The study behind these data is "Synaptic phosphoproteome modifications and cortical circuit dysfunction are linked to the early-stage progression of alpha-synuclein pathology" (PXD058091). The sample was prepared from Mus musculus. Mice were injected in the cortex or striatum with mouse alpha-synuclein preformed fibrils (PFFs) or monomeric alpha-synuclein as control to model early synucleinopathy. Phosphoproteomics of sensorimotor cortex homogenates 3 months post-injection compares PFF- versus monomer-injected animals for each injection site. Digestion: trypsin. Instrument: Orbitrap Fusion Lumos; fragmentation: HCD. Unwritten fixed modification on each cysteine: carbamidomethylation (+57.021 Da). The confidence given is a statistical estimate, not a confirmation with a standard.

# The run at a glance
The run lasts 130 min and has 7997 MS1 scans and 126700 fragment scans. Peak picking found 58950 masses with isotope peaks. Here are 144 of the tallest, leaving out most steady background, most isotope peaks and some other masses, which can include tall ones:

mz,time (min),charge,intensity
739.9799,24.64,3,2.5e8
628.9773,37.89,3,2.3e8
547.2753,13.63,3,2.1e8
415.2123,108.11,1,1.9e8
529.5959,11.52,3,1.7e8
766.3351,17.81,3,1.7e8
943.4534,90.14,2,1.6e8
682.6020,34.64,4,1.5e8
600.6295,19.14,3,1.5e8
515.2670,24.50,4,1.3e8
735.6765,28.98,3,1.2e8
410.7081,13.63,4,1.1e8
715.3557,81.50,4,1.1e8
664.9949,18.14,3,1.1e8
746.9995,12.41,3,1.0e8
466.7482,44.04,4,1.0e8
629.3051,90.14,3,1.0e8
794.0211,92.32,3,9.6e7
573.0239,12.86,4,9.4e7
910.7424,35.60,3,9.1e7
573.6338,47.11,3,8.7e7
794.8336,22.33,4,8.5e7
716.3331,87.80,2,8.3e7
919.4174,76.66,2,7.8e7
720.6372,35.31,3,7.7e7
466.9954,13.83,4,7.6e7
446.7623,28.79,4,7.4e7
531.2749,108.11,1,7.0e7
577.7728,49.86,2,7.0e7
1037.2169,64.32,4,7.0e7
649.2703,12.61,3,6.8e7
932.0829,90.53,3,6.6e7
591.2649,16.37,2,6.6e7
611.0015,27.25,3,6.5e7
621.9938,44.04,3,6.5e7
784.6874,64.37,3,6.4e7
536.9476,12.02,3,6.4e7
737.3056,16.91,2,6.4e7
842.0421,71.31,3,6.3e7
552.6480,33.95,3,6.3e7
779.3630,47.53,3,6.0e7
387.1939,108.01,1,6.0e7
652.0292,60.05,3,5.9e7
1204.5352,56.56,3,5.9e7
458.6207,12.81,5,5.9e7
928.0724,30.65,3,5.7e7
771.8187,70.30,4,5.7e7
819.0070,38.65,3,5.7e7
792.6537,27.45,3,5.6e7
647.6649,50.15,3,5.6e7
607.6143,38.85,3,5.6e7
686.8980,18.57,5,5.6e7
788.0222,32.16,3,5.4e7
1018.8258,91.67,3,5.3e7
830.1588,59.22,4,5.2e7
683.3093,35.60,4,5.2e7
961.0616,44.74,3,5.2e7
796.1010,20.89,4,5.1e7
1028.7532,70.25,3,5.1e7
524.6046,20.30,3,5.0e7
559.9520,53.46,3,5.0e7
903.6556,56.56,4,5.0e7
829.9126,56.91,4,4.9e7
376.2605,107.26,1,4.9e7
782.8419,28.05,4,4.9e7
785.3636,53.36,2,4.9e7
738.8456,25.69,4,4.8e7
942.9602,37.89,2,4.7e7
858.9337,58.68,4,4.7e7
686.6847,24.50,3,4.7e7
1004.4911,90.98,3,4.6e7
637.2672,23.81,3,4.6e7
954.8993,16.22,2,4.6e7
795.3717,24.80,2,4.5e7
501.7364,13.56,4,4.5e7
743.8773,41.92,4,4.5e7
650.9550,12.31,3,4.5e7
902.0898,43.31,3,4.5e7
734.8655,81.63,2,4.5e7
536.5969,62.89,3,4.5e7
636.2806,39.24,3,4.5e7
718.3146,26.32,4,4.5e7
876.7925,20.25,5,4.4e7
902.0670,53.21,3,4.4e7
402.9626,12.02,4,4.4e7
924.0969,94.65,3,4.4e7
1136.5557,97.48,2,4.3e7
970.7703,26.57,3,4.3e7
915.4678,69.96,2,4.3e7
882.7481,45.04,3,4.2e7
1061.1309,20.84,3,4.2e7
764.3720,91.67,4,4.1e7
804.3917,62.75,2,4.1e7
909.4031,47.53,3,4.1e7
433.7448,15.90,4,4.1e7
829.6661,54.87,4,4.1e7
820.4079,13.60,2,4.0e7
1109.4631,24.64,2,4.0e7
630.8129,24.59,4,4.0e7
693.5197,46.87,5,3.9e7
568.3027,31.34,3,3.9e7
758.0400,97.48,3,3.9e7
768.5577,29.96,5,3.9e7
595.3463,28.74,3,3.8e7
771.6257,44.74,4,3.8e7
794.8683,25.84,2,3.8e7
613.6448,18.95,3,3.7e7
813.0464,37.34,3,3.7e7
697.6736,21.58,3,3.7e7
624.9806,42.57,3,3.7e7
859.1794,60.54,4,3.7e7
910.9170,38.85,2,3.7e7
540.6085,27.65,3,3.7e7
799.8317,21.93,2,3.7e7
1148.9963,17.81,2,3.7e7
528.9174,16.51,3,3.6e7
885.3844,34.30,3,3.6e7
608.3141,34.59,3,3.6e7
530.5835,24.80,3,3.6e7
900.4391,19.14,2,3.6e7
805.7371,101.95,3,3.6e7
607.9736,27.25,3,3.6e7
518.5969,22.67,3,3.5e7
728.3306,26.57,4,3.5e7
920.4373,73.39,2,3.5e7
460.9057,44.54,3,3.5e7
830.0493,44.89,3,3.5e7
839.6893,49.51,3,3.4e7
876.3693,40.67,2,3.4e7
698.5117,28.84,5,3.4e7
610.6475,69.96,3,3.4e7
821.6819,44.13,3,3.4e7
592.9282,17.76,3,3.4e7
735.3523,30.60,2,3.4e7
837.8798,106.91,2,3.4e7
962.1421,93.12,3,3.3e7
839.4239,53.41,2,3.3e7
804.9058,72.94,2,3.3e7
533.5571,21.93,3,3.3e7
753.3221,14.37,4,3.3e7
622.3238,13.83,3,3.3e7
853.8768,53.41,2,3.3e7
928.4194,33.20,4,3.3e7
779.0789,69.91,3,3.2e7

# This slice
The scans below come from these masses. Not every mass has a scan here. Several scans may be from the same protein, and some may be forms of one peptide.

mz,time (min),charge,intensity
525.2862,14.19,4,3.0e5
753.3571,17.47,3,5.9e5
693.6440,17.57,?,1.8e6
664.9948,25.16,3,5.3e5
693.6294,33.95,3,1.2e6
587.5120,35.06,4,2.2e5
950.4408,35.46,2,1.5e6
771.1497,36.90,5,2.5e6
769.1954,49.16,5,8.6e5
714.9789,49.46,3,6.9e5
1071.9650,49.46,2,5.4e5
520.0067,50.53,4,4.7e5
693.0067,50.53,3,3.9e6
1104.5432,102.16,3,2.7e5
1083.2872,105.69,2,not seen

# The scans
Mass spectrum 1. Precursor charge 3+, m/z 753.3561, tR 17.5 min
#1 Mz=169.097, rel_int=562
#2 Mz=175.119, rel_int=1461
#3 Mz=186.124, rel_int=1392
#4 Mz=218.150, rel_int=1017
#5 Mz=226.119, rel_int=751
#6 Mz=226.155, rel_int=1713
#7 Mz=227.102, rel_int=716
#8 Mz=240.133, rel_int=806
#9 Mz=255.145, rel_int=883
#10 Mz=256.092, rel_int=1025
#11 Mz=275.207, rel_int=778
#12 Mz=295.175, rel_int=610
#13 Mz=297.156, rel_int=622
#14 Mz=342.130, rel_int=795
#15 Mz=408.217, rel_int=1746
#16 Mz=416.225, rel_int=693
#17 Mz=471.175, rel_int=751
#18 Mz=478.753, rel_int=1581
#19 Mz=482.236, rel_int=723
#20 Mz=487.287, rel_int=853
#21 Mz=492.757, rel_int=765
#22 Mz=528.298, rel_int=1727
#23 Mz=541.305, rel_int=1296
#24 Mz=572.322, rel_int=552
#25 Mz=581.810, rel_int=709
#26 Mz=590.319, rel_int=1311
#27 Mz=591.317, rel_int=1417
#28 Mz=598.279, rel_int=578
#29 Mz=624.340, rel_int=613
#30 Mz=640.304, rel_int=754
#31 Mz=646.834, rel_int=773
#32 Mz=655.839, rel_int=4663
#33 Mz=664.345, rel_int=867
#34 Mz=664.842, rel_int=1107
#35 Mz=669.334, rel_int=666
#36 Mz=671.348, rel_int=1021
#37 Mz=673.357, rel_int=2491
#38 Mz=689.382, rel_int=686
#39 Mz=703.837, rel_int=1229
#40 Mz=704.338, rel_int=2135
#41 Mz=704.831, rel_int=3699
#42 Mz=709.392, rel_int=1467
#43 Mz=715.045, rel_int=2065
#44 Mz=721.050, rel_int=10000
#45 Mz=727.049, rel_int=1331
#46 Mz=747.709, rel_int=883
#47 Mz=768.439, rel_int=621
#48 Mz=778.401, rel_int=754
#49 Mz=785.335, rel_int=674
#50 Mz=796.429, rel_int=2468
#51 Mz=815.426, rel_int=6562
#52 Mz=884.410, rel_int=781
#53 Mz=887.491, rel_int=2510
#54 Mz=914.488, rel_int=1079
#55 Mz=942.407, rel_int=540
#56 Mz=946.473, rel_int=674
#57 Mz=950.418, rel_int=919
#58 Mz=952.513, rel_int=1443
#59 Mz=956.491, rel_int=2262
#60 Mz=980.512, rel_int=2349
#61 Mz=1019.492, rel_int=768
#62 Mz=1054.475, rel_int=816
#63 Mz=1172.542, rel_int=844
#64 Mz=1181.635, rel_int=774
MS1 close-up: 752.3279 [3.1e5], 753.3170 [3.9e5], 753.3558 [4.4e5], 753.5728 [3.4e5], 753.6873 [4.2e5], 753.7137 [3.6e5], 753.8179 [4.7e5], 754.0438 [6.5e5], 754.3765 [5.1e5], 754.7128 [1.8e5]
Sequence: GKS[Phospho]ASS[Phospho]PKPDTKVPQATAEAK
Confidence in the match: 0.40
Alternative assignments: GKSAS[Phospho]S[Phospho]PKPDTKVPQATAEAK - 0.35; GKS[Phospho]AS[Phospho]SPKPDTKVPQATAEAK - 0.10
The fragments leave the site open.
From: Cell cycle exit and neuronal differentiation protein 1 (Cend1, Q9JKC6)
What each peak is for the first candidate: y2 at 218.15 | y6 at 590.32 | y8 at 815.43 | y8²⁺ at 408.22 | y9 at 914.49 | y11²⁺ at 572.32 | b2 at 186.12 | b2-NH3 at 169.10 | b3-H3PO4 at 255.15

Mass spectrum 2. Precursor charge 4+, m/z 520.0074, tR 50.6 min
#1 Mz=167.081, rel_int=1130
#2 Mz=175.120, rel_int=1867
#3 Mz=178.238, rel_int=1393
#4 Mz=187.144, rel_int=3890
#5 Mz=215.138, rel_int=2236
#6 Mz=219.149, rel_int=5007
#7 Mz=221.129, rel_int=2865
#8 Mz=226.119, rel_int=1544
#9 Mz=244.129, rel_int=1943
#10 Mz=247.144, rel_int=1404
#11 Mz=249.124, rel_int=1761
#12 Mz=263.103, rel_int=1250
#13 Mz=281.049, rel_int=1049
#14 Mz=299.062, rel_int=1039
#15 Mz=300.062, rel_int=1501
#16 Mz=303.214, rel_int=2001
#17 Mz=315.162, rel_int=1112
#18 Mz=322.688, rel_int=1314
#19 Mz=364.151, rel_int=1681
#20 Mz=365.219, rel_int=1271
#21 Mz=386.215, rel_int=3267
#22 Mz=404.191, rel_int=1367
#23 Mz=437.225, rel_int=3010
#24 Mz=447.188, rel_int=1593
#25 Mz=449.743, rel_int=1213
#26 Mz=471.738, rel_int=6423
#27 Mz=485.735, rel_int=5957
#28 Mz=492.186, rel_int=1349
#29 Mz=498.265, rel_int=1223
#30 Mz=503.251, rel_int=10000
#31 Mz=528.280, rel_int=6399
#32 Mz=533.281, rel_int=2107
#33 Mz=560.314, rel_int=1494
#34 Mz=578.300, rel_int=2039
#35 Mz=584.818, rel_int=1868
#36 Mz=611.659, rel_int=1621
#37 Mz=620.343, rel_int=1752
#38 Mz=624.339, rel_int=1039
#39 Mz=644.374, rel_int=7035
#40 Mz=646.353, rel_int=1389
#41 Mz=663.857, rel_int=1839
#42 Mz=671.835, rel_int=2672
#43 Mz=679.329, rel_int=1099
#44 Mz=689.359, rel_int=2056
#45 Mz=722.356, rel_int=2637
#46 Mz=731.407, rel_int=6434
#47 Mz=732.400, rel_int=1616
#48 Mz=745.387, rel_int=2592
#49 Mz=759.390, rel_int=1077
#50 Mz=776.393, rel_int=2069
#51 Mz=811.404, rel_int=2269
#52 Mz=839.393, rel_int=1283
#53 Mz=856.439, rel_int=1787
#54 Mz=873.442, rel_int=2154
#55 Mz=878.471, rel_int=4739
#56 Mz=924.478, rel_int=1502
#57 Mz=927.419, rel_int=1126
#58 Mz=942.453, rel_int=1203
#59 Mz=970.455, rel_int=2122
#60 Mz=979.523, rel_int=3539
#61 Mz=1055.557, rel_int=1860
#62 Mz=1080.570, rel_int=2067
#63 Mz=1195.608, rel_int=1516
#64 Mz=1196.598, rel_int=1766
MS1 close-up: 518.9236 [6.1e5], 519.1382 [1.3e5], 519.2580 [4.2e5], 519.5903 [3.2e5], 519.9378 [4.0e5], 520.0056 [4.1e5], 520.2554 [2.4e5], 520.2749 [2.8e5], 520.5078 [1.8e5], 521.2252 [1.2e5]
Sequence: FVDKYSALLS[Phospho]PSEQEKR
Confidence in the match: 0.99
From: Arf-GAP with coiled-coil, ANK repeat and PH domain-containing protein 2 (Acap2, Q6ZQK5)
What each peak is: y1 at 175.12 | y2 at 303.21 | y4 at 560.31 | y5 at 689.36 | y6 at 776.39 | y7 at 873.44 | y7²⁺ at 437.23 | b2 at 247.14 | b7 at 811.40 | b8 at 924.48 | y8-H3PO4 at 942.45 | y8-H3PO4²⁺ at 471.74 | y9-H3PO4 at 1055.56 | y9-H3PO4²⁺ at 528.28 | y10-H3PO4²⁺ at 584.82 | y11-H3PO4²⁺ at 620.34 | y12-H3PO4²⁺ at 663.86 | y13-H3PO4²⁺ at 745.39 | b6-H2O at 722.36 | a2 at 219.15
Probable co-eluting peptide: LTFDTTFSPNTGKK (3+, m/z 519.60): b2 at 215.14 | y6 at 644.37 | b6 at 679.33 | y7 at 731.41 | y8 at 878.47 | y9 at 979.52 | y10 at 1080.57

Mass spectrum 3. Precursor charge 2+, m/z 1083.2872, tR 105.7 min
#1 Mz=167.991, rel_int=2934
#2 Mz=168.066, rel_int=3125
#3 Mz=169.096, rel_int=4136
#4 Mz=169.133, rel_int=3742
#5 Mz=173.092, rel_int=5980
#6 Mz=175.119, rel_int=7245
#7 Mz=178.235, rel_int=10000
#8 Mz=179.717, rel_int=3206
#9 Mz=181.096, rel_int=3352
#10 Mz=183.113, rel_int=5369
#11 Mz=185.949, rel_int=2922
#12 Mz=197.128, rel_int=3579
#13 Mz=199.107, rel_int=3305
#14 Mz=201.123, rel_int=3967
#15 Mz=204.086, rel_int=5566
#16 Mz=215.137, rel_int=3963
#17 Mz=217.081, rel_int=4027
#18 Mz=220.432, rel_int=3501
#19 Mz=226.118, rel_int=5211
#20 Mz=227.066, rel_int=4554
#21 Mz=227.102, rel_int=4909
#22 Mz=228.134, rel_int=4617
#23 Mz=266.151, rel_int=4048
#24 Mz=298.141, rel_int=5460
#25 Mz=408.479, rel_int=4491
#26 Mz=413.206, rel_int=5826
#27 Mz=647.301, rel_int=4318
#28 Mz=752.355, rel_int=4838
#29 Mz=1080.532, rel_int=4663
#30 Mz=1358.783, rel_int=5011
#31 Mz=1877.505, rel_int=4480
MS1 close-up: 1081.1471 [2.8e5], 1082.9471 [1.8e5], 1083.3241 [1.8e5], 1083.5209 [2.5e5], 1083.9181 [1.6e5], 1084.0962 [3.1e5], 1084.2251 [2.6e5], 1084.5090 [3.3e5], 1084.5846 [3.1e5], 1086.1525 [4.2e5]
Sequence: unassigned

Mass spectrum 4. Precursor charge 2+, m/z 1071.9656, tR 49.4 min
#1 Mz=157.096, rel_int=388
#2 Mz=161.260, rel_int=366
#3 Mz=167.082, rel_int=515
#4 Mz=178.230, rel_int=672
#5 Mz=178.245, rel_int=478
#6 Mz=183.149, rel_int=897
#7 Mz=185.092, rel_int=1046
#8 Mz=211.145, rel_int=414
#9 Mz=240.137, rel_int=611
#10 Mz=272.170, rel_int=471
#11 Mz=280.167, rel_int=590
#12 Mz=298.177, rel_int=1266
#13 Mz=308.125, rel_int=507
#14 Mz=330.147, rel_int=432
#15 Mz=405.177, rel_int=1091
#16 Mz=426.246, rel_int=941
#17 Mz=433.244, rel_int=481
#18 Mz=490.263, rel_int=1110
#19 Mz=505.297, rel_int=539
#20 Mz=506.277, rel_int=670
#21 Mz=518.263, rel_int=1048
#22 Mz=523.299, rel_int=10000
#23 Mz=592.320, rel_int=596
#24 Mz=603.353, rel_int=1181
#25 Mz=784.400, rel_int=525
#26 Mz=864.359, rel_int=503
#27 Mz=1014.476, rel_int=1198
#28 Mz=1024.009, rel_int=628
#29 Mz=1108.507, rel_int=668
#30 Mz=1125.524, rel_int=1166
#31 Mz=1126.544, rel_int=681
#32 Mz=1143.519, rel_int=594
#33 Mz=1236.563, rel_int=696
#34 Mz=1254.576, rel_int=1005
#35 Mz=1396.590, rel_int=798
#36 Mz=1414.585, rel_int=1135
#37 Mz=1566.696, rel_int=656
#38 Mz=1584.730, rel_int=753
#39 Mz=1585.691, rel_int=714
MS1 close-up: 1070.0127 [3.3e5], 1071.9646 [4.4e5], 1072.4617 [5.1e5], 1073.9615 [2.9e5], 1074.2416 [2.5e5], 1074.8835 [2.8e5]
Sequence: LPSYGLCESGNTSSS[Phospho]PPGPR
Confidence in the match: 0.90
From: Calcium-binding and coiled-coil domain-containing protein 1 (Calcoco1, Q8CGU1)
What each peak is: y2 at 272.17 | y4 at 426.25 | y5 at 523.30 | y8 at 864.36 | b2 at 211.15 | b3 at 298.18 | b5 at 518.26 | y5-NH3 at 506.28 | y6-H3PO4 at 592.32 | y12-H3PO4 at 1125.52 | y13-H3PO4 at 1254.58 | y14-H3PO4 at 1414.59 | y16-H3PO4 at 1584.73 | b3-H2O at 280.17 | a2 at 183.15 | a5 at 490.26 | int(PS-CO) at 157.10 | int(PS-H2O) at 167.08 | int(PS) at 185.09 | int(SYG) at 308.13 | int(PSYG) at 405.18

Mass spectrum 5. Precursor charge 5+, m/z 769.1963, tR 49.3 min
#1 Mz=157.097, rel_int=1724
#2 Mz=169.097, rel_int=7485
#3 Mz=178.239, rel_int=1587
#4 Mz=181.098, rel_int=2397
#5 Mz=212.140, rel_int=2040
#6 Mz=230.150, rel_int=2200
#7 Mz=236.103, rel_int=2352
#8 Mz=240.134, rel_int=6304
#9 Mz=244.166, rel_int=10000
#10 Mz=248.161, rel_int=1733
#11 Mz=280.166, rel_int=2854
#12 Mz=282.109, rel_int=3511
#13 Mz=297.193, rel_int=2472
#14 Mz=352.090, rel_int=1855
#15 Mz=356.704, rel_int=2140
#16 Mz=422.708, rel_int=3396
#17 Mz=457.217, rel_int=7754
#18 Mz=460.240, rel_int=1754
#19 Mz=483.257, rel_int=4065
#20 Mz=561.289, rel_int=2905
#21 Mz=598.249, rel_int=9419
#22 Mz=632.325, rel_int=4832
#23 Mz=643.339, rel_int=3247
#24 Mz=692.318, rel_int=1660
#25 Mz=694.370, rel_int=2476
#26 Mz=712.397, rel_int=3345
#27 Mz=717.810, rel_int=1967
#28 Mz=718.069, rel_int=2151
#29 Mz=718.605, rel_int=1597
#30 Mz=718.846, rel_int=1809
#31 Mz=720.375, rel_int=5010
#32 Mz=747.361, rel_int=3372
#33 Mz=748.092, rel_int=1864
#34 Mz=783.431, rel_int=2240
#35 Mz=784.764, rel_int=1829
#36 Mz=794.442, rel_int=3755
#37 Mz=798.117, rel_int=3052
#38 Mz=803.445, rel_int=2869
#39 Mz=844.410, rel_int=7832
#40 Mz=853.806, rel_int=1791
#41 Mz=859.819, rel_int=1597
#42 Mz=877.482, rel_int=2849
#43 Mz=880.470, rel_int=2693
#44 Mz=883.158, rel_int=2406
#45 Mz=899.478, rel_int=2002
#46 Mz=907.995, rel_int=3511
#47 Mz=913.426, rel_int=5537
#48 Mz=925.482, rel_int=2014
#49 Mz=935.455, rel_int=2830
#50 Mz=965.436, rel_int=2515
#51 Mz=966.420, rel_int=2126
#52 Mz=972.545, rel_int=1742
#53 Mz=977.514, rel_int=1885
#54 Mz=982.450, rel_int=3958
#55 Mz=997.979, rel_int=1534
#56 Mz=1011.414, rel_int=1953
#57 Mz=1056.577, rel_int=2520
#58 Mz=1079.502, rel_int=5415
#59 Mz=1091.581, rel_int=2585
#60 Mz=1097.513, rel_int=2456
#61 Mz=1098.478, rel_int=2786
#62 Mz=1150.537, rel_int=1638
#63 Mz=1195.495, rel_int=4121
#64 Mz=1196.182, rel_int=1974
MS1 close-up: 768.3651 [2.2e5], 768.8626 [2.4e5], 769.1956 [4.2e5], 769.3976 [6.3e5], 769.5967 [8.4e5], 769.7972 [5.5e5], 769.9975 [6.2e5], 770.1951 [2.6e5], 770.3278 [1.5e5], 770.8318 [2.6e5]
Sequence: KTPAKADPVLLN[Deamidated]NHSNLKPAPTVPAAPSS[Phospho]PDATSEPK
Confidence in the match: 0.45
Alternative assignments: KTPAKADPVLLNN[Deamidated]HSNLKPAPTVPAAPSS[Phospho]PDATSEPK - 0.30; KTPAKADPVLLNNHSN[Deamidated]LKPAPTVPAAPSS[Phospho]PDATSEPK - 0.10
From: Cell cycle exit and neuronal differentiation protein 1 (Cend1, Q9JKC6)
What each peak is for the first candidate: y2 at 244.17 | y4 at 460.24 | y5 at 561.29 | y6 at 632.33 | y7 at 747.36 | y8 at 844.41 | y8²⁺ at 422.71 | y9 at 1011.41 | y11 at 1195.50 | y11²⁺ at 598.25 | y14²⁺ at 717.81 | b2 at 230.15 | b7 at 712.40 | b7²⁺ at 356.70 | b15²⁺ at 794.44 | b17²⁺ at 908.00 | b23³⁺ at 803.45 | b26³⁺ at 883.16 | y9-H3PO4 at 913.43 | y9-H3PO4²⁺ at 457.22 | y11-H3PO4 at 1097.51 | b2-H2O at 212.14 | b17-NH3²⁺ at 899.48 | int(PA) at 169.10 | int(PAA) at 240.13 | int(PAK) at 297.19 | int(PSS[Phospho]) at 352.09 | int(PAKAD) at 483.26

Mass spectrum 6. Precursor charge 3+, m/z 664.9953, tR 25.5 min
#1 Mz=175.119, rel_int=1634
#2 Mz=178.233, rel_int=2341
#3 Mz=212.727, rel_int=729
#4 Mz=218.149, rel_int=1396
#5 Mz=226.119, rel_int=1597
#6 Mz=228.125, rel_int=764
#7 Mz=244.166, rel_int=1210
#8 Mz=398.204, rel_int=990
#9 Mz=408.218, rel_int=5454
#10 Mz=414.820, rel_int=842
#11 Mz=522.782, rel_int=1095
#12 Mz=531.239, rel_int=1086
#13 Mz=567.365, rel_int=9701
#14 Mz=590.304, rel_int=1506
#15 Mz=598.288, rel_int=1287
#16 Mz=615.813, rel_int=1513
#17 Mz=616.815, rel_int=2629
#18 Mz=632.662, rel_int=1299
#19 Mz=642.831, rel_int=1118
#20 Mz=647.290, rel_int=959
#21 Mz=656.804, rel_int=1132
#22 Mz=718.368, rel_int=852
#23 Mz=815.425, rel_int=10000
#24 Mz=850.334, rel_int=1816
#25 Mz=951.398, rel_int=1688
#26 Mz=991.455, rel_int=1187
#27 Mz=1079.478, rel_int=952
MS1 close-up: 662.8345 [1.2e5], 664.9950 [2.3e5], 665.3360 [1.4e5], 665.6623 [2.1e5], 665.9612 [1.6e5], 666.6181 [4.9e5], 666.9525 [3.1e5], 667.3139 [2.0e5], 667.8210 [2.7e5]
Sequence: SASS[Phospho]PKPDTKVPQATAEAK
Confidence in the match: 0.60
Alternative assignments: S[Phospho]ASSPKPDTKVPQATAEAK - 0.15; SAS[Phospho]SPKPDTKVPQATAEAK - 0.10
The fragments leave the site open.
From: Cell cycle exit and neuronal differentiation protein 1 (Cend1, Q9JKC6)
What each peak is for the first candidate: y2 at 218.15 | y6 at 590.30 | y7 at 718.37 | y8 at 815.43 | y8²⁺ at 408.22 | b8 at 850.33 | b9 at 951.40 | b10 at 1079.48 | b10-H2O²⁺ at 531.24 | int(PQ) at 226.12 | int(PQAT) at 398.20

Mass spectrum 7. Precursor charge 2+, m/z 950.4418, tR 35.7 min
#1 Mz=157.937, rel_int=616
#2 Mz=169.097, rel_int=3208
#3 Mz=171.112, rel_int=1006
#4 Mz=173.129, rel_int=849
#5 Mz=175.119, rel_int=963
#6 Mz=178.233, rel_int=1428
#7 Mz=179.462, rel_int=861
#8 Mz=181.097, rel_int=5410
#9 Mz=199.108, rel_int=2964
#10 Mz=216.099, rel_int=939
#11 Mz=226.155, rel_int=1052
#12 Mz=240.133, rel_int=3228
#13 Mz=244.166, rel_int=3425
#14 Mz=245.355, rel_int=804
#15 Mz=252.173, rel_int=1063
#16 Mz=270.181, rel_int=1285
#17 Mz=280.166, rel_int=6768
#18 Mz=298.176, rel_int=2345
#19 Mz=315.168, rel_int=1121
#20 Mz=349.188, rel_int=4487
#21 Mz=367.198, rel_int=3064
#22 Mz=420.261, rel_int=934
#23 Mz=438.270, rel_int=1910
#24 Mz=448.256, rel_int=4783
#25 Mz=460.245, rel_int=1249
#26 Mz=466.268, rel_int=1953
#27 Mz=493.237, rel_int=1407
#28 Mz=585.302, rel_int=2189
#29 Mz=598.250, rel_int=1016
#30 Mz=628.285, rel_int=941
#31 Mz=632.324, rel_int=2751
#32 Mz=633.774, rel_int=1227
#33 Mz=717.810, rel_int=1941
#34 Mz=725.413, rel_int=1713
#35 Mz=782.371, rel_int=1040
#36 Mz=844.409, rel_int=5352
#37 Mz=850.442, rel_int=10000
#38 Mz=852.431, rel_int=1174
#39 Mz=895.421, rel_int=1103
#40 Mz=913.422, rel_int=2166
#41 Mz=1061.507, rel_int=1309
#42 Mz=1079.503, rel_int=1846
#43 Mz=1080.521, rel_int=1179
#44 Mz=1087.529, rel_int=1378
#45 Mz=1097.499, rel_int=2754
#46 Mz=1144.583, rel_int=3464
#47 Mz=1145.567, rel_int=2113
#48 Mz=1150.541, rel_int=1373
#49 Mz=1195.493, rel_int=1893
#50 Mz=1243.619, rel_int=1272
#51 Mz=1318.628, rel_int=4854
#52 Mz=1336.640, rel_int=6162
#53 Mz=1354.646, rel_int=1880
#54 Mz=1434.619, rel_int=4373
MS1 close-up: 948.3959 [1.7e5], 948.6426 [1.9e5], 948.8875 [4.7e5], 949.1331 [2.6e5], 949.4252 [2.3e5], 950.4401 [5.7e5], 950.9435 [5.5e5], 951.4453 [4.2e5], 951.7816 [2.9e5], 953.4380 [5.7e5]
Sequence: PAPTVPAAPSS[Phospho]PDATSEPK
Confidence in the match: 0.95
Alternative assignments: PAPTVPAAPS[Phospho]SPDATSEPK - 0.05
The fragments leave the site open.
From: Cell cycle exit and neuronal differentiation protein 1 (Cend1, Q9JKC6)
What each peak is for the first candidate: y2 at 244.17 | y4 at 460.25 | y6 at 632.32 | y8 at 844.41 | y11 at 1195.49 | y11²⁺ at 598.25 | y12²⁺ at 633.77 | y14 at 1434.62 | y14²⁺ at 717.81 | b2 at 169.10 | b4 at 367.20 | b5 at 466.27 | y2-H2O at 226.16 | y9-H3PO4 at 913.42 | y14-H3PO4 at 1336.64 | b4-H2O at 349.19 | b5-H2O at 448.26 | a5 at 438.27 | int(PT-CO) at 171.11 | int(PT-H2O) at 181.10 | int(PT) at 199.11 | int(PAA) at 240.13 | int(PTV-H2O) at 280.17 | int(PTV) at 298.18

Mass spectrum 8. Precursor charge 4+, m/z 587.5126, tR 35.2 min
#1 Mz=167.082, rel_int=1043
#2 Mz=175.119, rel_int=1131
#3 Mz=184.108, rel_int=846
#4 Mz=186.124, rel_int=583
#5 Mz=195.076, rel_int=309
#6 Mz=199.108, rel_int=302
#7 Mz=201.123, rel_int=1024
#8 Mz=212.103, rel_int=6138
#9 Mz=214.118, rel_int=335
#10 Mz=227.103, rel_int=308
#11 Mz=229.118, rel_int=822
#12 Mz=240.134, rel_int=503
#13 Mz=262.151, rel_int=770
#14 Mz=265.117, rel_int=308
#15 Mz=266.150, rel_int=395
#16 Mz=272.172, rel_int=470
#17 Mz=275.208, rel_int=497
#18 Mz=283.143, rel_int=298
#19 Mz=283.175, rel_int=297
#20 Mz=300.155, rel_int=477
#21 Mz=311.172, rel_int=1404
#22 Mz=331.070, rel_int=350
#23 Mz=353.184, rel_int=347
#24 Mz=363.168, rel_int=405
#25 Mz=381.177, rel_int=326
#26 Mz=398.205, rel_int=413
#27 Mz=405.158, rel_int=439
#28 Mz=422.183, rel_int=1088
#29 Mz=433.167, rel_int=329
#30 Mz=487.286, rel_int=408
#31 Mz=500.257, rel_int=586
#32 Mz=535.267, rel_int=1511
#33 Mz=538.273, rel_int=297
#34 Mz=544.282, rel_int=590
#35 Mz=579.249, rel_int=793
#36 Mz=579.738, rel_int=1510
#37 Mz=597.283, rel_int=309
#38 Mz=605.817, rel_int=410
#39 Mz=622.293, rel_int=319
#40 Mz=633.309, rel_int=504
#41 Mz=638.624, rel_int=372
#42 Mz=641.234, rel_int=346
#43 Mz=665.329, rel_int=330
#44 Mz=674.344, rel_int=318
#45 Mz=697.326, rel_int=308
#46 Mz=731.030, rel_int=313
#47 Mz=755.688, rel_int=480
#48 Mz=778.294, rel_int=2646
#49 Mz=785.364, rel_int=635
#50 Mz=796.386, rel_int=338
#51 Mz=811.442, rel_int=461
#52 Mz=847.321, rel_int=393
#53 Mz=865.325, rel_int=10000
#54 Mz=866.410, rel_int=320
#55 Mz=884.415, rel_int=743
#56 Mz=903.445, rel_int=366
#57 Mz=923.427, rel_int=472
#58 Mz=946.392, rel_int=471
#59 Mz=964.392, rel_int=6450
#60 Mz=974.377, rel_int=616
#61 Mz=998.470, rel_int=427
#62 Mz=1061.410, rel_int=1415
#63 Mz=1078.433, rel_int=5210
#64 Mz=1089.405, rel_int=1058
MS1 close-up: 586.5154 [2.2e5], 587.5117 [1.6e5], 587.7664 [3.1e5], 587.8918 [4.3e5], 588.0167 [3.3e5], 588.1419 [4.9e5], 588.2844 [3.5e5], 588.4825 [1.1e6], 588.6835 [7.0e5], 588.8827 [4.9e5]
Sequence: ASVGS[Phospho]PGGSSEAHMAEPTLSTHR via the M+1 peak
Confidence in the match: 0.25
Alternative assignments: AS[Phospho]VGSPGGSSEAHMAEPTLSTHR via the M+1 peak - 0.10
The fragments leave the site open.
From: Signal-induced proliferation-associated 1-like protein 3 (Sipa1l3, G3X9J0), if the peptide is right
What each peak is for the first candidate: y1 at 175.12 | y4 at 500.26 | y7 at 811.44 | y17²⁺ at 884.42 | y18³⁺ at 622.29 | b3-H2O at 240.13

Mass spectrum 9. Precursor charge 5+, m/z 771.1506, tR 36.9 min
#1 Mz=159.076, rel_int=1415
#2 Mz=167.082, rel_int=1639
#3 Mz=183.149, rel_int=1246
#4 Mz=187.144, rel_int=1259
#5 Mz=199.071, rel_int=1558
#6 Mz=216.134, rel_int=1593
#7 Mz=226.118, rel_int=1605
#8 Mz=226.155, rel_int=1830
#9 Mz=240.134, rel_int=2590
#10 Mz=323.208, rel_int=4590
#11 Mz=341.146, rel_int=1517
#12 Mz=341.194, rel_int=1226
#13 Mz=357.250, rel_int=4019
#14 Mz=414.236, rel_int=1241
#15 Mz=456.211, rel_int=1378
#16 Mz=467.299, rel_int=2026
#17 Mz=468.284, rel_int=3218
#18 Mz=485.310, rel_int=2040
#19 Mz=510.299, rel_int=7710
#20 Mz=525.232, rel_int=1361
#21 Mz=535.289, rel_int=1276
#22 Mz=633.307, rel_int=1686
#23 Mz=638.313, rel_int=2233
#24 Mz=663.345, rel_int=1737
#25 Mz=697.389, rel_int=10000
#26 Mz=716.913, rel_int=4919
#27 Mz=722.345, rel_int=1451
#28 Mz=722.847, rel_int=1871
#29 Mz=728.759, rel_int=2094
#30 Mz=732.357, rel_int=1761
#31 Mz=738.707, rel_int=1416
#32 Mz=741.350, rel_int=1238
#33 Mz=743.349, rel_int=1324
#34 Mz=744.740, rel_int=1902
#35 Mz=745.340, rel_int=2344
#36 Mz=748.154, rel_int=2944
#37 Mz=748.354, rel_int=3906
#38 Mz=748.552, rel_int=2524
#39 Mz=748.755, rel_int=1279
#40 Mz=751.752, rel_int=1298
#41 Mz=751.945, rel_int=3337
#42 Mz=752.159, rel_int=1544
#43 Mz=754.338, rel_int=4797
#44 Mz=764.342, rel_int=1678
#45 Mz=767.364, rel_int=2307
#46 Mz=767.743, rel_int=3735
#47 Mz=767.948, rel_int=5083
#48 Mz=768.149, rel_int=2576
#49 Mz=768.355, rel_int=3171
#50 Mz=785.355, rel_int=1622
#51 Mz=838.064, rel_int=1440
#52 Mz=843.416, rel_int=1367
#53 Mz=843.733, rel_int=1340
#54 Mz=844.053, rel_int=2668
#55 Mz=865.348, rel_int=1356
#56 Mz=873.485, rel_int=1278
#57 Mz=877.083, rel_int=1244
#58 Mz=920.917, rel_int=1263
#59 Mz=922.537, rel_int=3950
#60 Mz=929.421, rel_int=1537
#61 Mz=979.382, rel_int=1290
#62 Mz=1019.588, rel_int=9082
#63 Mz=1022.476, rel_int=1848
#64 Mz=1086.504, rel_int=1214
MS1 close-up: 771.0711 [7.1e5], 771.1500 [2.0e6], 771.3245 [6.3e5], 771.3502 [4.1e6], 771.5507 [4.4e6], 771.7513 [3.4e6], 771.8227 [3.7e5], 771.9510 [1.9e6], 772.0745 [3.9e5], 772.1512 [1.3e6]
Sequence: ES[Phospho]EKSLENETLNKEEDCHS[Phospho]PTSKPPKPDQPLK
Confidence in the match: 0.35
Alternative assignments: ESEKS[Phospho]LENETLNKEEDCHS[Phospho]PTSKPPKPDQPLK - 0.25; ES[Phospho]EKS[Phospho]LENETLNKEEDCHSPTSKPPKPDQPLK - 0.15; ES[Phospho]EKSLENET[Phospho]LNKEEDCHSPTSKPPKPDQPLK - 0.05
The fragments leave the site open.
From: Eukaryotic translation initiation factor 4B (Eif4b, Q8BGD9)
What each peak is for the first candidate: y3 at 357.25 | y4 at 485.31 | y6 at 697.39 | y8 at 922.54 | y9 at 1019.59 | y9²⁺ at 510.30 | y13²⁺ at 716.91 | y21³⁺ at 838.06 | y31⁵⁺ at 745.34 | y4-H2O at 467.30 | y4-NH3 at 468.28 | b2-H3PO4 at 199.07 | b4-H3PO4 at 456.21 | b8-H2O at 979.38 | b16-H3PO4²⁺ at 929.42 | parent-NH3⁵⁺ at 767.74 | int(KPP) at 323.21 | int(PDQ) at 341.15 | int(PTSK) at 414.24 | int(PPKPD) at 535.29 | int(PPKPDQ) at 663.35 | parent-NH3⁵⁺ 13C at 767.95 | parent-NH3⁵⁺ 13C2 at 768.15 | parent-NH3⁵⁺ 13C3 at 768.36

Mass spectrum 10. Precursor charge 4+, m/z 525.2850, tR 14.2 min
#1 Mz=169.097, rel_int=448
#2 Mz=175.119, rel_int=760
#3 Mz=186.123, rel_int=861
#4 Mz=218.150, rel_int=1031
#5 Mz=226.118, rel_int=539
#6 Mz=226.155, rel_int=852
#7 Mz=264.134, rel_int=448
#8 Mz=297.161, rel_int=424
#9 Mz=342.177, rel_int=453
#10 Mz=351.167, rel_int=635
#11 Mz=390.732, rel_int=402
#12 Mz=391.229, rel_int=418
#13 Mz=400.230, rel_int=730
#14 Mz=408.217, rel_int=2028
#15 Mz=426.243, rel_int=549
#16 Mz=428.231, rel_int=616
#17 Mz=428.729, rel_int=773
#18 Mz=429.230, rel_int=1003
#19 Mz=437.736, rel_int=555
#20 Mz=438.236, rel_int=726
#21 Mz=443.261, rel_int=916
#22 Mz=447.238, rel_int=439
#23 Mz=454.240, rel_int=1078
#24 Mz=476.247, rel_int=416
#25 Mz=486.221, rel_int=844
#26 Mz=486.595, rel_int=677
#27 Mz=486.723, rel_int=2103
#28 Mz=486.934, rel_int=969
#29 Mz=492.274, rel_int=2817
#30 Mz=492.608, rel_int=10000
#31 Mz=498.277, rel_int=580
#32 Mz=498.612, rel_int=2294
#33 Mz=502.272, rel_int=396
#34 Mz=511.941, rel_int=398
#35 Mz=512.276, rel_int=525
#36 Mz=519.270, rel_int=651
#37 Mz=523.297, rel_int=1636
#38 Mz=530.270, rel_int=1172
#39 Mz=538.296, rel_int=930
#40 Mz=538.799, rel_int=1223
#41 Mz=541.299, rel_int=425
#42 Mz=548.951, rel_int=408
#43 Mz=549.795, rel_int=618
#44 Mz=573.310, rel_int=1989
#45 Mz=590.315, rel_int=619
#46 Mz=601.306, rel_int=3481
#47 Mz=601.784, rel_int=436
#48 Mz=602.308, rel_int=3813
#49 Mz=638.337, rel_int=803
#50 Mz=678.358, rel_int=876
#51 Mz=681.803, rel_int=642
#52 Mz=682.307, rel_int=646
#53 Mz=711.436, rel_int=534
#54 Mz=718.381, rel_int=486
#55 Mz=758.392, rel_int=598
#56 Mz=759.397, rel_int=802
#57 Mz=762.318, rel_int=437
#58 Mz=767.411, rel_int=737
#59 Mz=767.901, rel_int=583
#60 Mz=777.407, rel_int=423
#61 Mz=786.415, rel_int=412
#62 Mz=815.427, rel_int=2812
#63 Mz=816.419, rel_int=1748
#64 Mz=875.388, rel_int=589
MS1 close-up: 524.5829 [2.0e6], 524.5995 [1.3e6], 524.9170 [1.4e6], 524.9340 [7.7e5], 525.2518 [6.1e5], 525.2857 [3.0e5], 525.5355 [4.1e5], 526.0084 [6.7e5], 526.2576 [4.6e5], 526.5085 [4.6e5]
Sequence: GKSASSPKPDTKVPQATAEAK
Confidence in the match: 0.90
From: Cell cycle exit and neuronal differentiation protein 1 (Cend1, Q9JKC6)
What each peak is: y2 at 218.15 | y5 at 519.27 | y6 at 590.32 | y7 at 718.38 | y8 at 815.43 | y8²⁺ at 408.22 | y13²⁺ at 678.36 | y19³⁺ at 638.34 | b2 at 186.12 | b2-NH3 at 169.10

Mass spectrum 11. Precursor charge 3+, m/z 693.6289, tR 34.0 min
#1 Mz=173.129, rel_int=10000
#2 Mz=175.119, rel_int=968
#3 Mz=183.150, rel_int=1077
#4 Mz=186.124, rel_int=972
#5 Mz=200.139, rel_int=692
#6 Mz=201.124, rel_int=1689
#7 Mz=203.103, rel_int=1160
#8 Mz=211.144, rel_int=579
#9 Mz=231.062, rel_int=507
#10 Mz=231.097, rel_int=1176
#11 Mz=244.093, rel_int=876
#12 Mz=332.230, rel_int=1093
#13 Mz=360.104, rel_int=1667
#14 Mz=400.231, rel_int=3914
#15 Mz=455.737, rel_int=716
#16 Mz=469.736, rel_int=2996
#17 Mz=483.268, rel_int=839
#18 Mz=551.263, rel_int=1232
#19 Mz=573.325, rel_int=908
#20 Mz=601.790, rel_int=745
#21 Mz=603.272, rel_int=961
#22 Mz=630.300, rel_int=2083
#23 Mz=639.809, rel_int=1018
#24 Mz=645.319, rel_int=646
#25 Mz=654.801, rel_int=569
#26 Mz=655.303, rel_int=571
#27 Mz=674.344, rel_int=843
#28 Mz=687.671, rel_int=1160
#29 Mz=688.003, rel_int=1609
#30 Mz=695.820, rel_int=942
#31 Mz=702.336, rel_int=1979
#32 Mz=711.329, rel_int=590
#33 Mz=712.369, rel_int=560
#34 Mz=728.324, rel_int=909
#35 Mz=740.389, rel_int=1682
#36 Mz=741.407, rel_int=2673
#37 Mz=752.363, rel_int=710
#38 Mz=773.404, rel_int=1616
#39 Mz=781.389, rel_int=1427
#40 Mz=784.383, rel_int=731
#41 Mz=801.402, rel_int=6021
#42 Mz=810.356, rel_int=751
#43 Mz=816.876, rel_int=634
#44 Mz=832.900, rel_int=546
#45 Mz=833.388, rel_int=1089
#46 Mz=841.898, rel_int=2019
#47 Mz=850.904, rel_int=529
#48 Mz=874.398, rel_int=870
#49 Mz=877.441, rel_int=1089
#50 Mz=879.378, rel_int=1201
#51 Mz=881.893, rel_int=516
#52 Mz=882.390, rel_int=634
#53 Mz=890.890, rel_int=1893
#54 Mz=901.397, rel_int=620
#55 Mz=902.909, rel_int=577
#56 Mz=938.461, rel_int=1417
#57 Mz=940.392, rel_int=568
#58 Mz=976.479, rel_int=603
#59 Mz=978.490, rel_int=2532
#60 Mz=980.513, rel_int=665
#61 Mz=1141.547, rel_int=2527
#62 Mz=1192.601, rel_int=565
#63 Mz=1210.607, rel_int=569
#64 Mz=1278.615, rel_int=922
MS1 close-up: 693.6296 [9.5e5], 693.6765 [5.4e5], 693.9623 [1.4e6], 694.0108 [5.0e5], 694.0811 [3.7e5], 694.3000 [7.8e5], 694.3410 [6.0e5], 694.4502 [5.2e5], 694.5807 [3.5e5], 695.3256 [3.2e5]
Sequence: SIDDEITEAKS[Phospho]GTAT[Phospho]PQR
Confidence in the match: 0.90
Alternative assignments: SIDDEITEAKS[Phospho]GT[Phospho]ATPQR - 0.05
The fragments leave the site open.
From: 5'-AMP-activated protein kinase catalytic subunit alpha-1 (Prkaa1, Q5EG47)
What each peak is for the first candidate: y1 at 175.12 | y3 at 400.23 | y7 at 810.36 | b2 at 201.12 | y4-H3PO4 at 483.27 | y7-H3PO4 at 712.37 | y8-H3PO4 at 879.38 | y12-H3PO4²⁺ at 654.80 | y13-H3PO4²⁺ at 711.33 | y15-H3PO4²⁺ at 833.39 | y16-H3PO4²⁺ at 890.89 | b6-H2O at 655.30 | a2 at 173.13 | int(DDE) at 360.10
Probable co-eluting peptide: RGQTCVVHYTGMLEDGKK (3+, m/z 693.68): y3 at 332.23 | b6 at 702.34 | b7 at 801.40 | y8 at 877.44 | b8 at 938.46 | y9 at 978.49 | y11 at 1278.62

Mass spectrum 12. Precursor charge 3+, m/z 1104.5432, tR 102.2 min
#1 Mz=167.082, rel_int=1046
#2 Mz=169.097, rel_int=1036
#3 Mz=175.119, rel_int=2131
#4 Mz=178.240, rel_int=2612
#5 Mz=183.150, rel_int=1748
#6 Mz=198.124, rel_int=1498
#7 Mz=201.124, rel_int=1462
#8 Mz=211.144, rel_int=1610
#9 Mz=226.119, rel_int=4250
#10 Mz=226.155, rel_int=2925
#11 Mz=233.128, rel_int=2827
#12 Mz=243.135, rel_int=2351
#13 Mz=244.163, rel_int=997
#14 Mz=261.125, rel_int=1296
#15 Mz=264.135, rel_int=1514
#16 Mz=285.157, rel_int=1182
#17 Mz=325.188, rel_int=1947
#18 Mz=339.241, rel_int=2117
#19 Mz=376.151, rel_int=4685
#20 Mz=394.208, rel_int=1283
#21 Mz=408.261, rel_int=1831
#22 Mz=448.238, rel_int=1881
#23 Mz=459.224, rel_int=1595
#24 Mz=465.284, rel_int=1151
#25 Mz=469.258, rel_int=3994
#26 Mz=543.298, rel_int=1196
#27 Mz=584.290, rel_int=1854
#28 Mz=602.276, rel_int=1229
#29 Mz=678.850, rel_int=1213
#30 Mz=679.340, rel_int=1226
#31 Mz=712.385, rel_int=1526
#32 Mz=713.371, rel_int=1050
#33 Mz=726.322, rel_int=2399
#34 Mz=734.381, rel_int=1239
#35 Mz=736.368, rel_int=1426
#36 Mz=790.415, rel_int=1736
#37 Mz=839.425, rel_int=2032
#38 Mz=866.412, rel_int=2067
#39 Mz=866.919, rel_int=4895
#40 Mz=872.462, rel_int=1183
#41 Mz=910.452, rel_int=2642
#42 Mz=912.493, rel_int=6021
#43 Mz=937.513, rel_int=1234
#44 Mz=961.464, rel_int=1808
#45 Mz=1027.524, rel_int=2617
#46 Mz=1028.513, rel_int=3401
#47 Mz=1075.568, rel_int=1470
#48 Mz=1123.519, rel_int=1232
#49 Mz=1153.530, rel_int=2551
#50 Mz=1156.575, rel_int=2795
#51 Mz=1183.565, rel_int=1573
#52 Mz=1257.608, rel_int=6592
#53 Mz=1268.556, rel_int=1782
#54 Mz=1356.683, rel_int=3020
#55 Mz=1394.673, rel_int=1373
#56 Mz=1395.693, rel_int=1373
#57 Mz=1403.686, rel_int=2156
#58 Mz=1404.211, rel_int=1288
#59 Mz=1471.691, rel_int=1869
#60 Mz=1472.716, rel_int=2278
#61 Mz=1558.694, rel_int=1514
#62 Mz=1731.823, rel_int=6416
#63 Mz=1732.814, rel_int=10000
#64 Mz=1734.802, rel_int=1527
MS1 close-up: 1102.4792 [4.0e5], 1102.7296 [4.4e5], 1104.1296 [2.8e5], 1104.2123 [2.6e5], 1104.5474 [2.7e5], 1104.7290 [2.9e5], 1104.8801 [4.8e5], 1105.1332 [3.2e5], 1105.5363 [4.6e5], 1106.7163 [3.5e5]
Sequence: LPKS[Phospho]PPYTAFLGNLPYDVTEDSIKDFFR via the M+1 peak
Confidence in the match: 0.85
Alternative assignments: LPKSPPYT[Phospho]AFLGNLPYDVTEDSIKDFFR via the M+1 peak - 0.10
The fragments leave the site open.
From: Eukaryotic translation initiation factor 4B (Eif4b, Q8BGD9)
What each peak is for the first candidate: y1 at 175.12 | y3 at 469.26 | y4 at 584.29 | y5 at 712.39 | y7 at 912.49 | y8 at 1027.52 | y9 at 1156.58 | y10 at 1257.61 | y11 at 1356.68 | y11²⁺ at 678.85 | y12 at 1471.69 | y12²⁺ at 736.37 | y14 at 1731.82 | y14²⁺ at 866.41 | b2 at 211.14 | b3 at 339.24 | b14²⁺ at 790.42 | y7-NH3²⁺ at 448.24 | y24-NH3²⁺ at 1394.67 | b4-H3PO4 at 408.26 | b9-H3PO4 at 937.51 | a2 at 183.15 | int(LGN) at 285.16 | int(NLP) at 325.19 | int(PYD) at 376.15 | int(PPYT) at 459.22 | y14²⁺ 13C at 866.92 | y14 13C at 1732.81

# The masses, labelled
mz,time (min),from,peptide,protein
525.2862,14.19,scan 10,GKSASSPKPDTKVPQATAEAK,Cend1
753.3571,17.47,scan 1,GKS[Phospho]ASS[Phospho]PKPDTKVPQATAEAK (site uncertain),Cend1
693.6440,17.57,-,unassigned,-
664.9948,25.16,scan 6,SASS[Phospho]PKPDTKVPQATAEAK (site uncertain),Cend1
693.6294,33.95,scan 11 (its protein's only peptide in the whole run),SIDDEITEAKS[Phospho]GTAT[Phospho]PQR (site uncertain),Prkaa1 (rests on one peptide)
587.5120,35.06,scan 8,ASVGS[Phospho]PGGSSEAHMAEPTLSTHR via the M+1 peak (only a guess),"Sipa1l3, if the peptide is right"
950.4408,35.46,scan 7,PAPTVPAAPSS[Phospho]PDATSEPK (site uncertain),Cend1
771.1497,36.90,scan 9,ES[Phospho]EKSLENETLNKEEDCHS[Phospho]PTSKPPKPDQPLK (site uncertain),Eif4b
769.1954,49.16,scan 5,KTPAKADPVLLN[Deamidated]NHSNLKPAPTVPAAPSS[Phospho]PDATSEPK (uncertain),Cend1
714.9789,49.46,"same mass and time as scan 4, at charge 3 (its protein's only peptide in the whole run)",LPSYGLCESGNTSSS[Phospho]PPGPR,Calcoco1 (rests on one peptide)
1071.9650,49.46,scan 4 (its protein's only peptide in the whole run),LPSYGLCESGNTSSS[Phospho]PPGPR,Calcoco1 (rests on one peptide)
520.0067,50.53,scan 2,FVDKYSALLS[Phospho]PSEQEKR,Acap2
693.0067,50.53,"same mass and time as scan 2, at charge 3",FVDKYSALLS[Phospho]PSEQEKR,Acap2
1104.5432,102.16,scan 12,LPKS[Phospho]PPYTAFLGNLPYDVTEDSIKDFFR via the M+1 peak (site uncertain),Eif4b
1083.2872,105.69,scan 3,unassigned,-

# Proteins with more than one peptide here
- Scans 1, 5, 6, 7 and 10: 4 peptides of Cell cycle exit and neuronal differentiation protein 1 (Cend1, Q9JKC6). These scans cover residues 5-25 and 62-98 of its 149 residues.
- Scans 9 and 12: 2 peptides of Eukaryotic translation initiation factor 4B (Eif4b, Q8BGD9). These scans cover residues 90-117 and 441-472 of its 611 residues.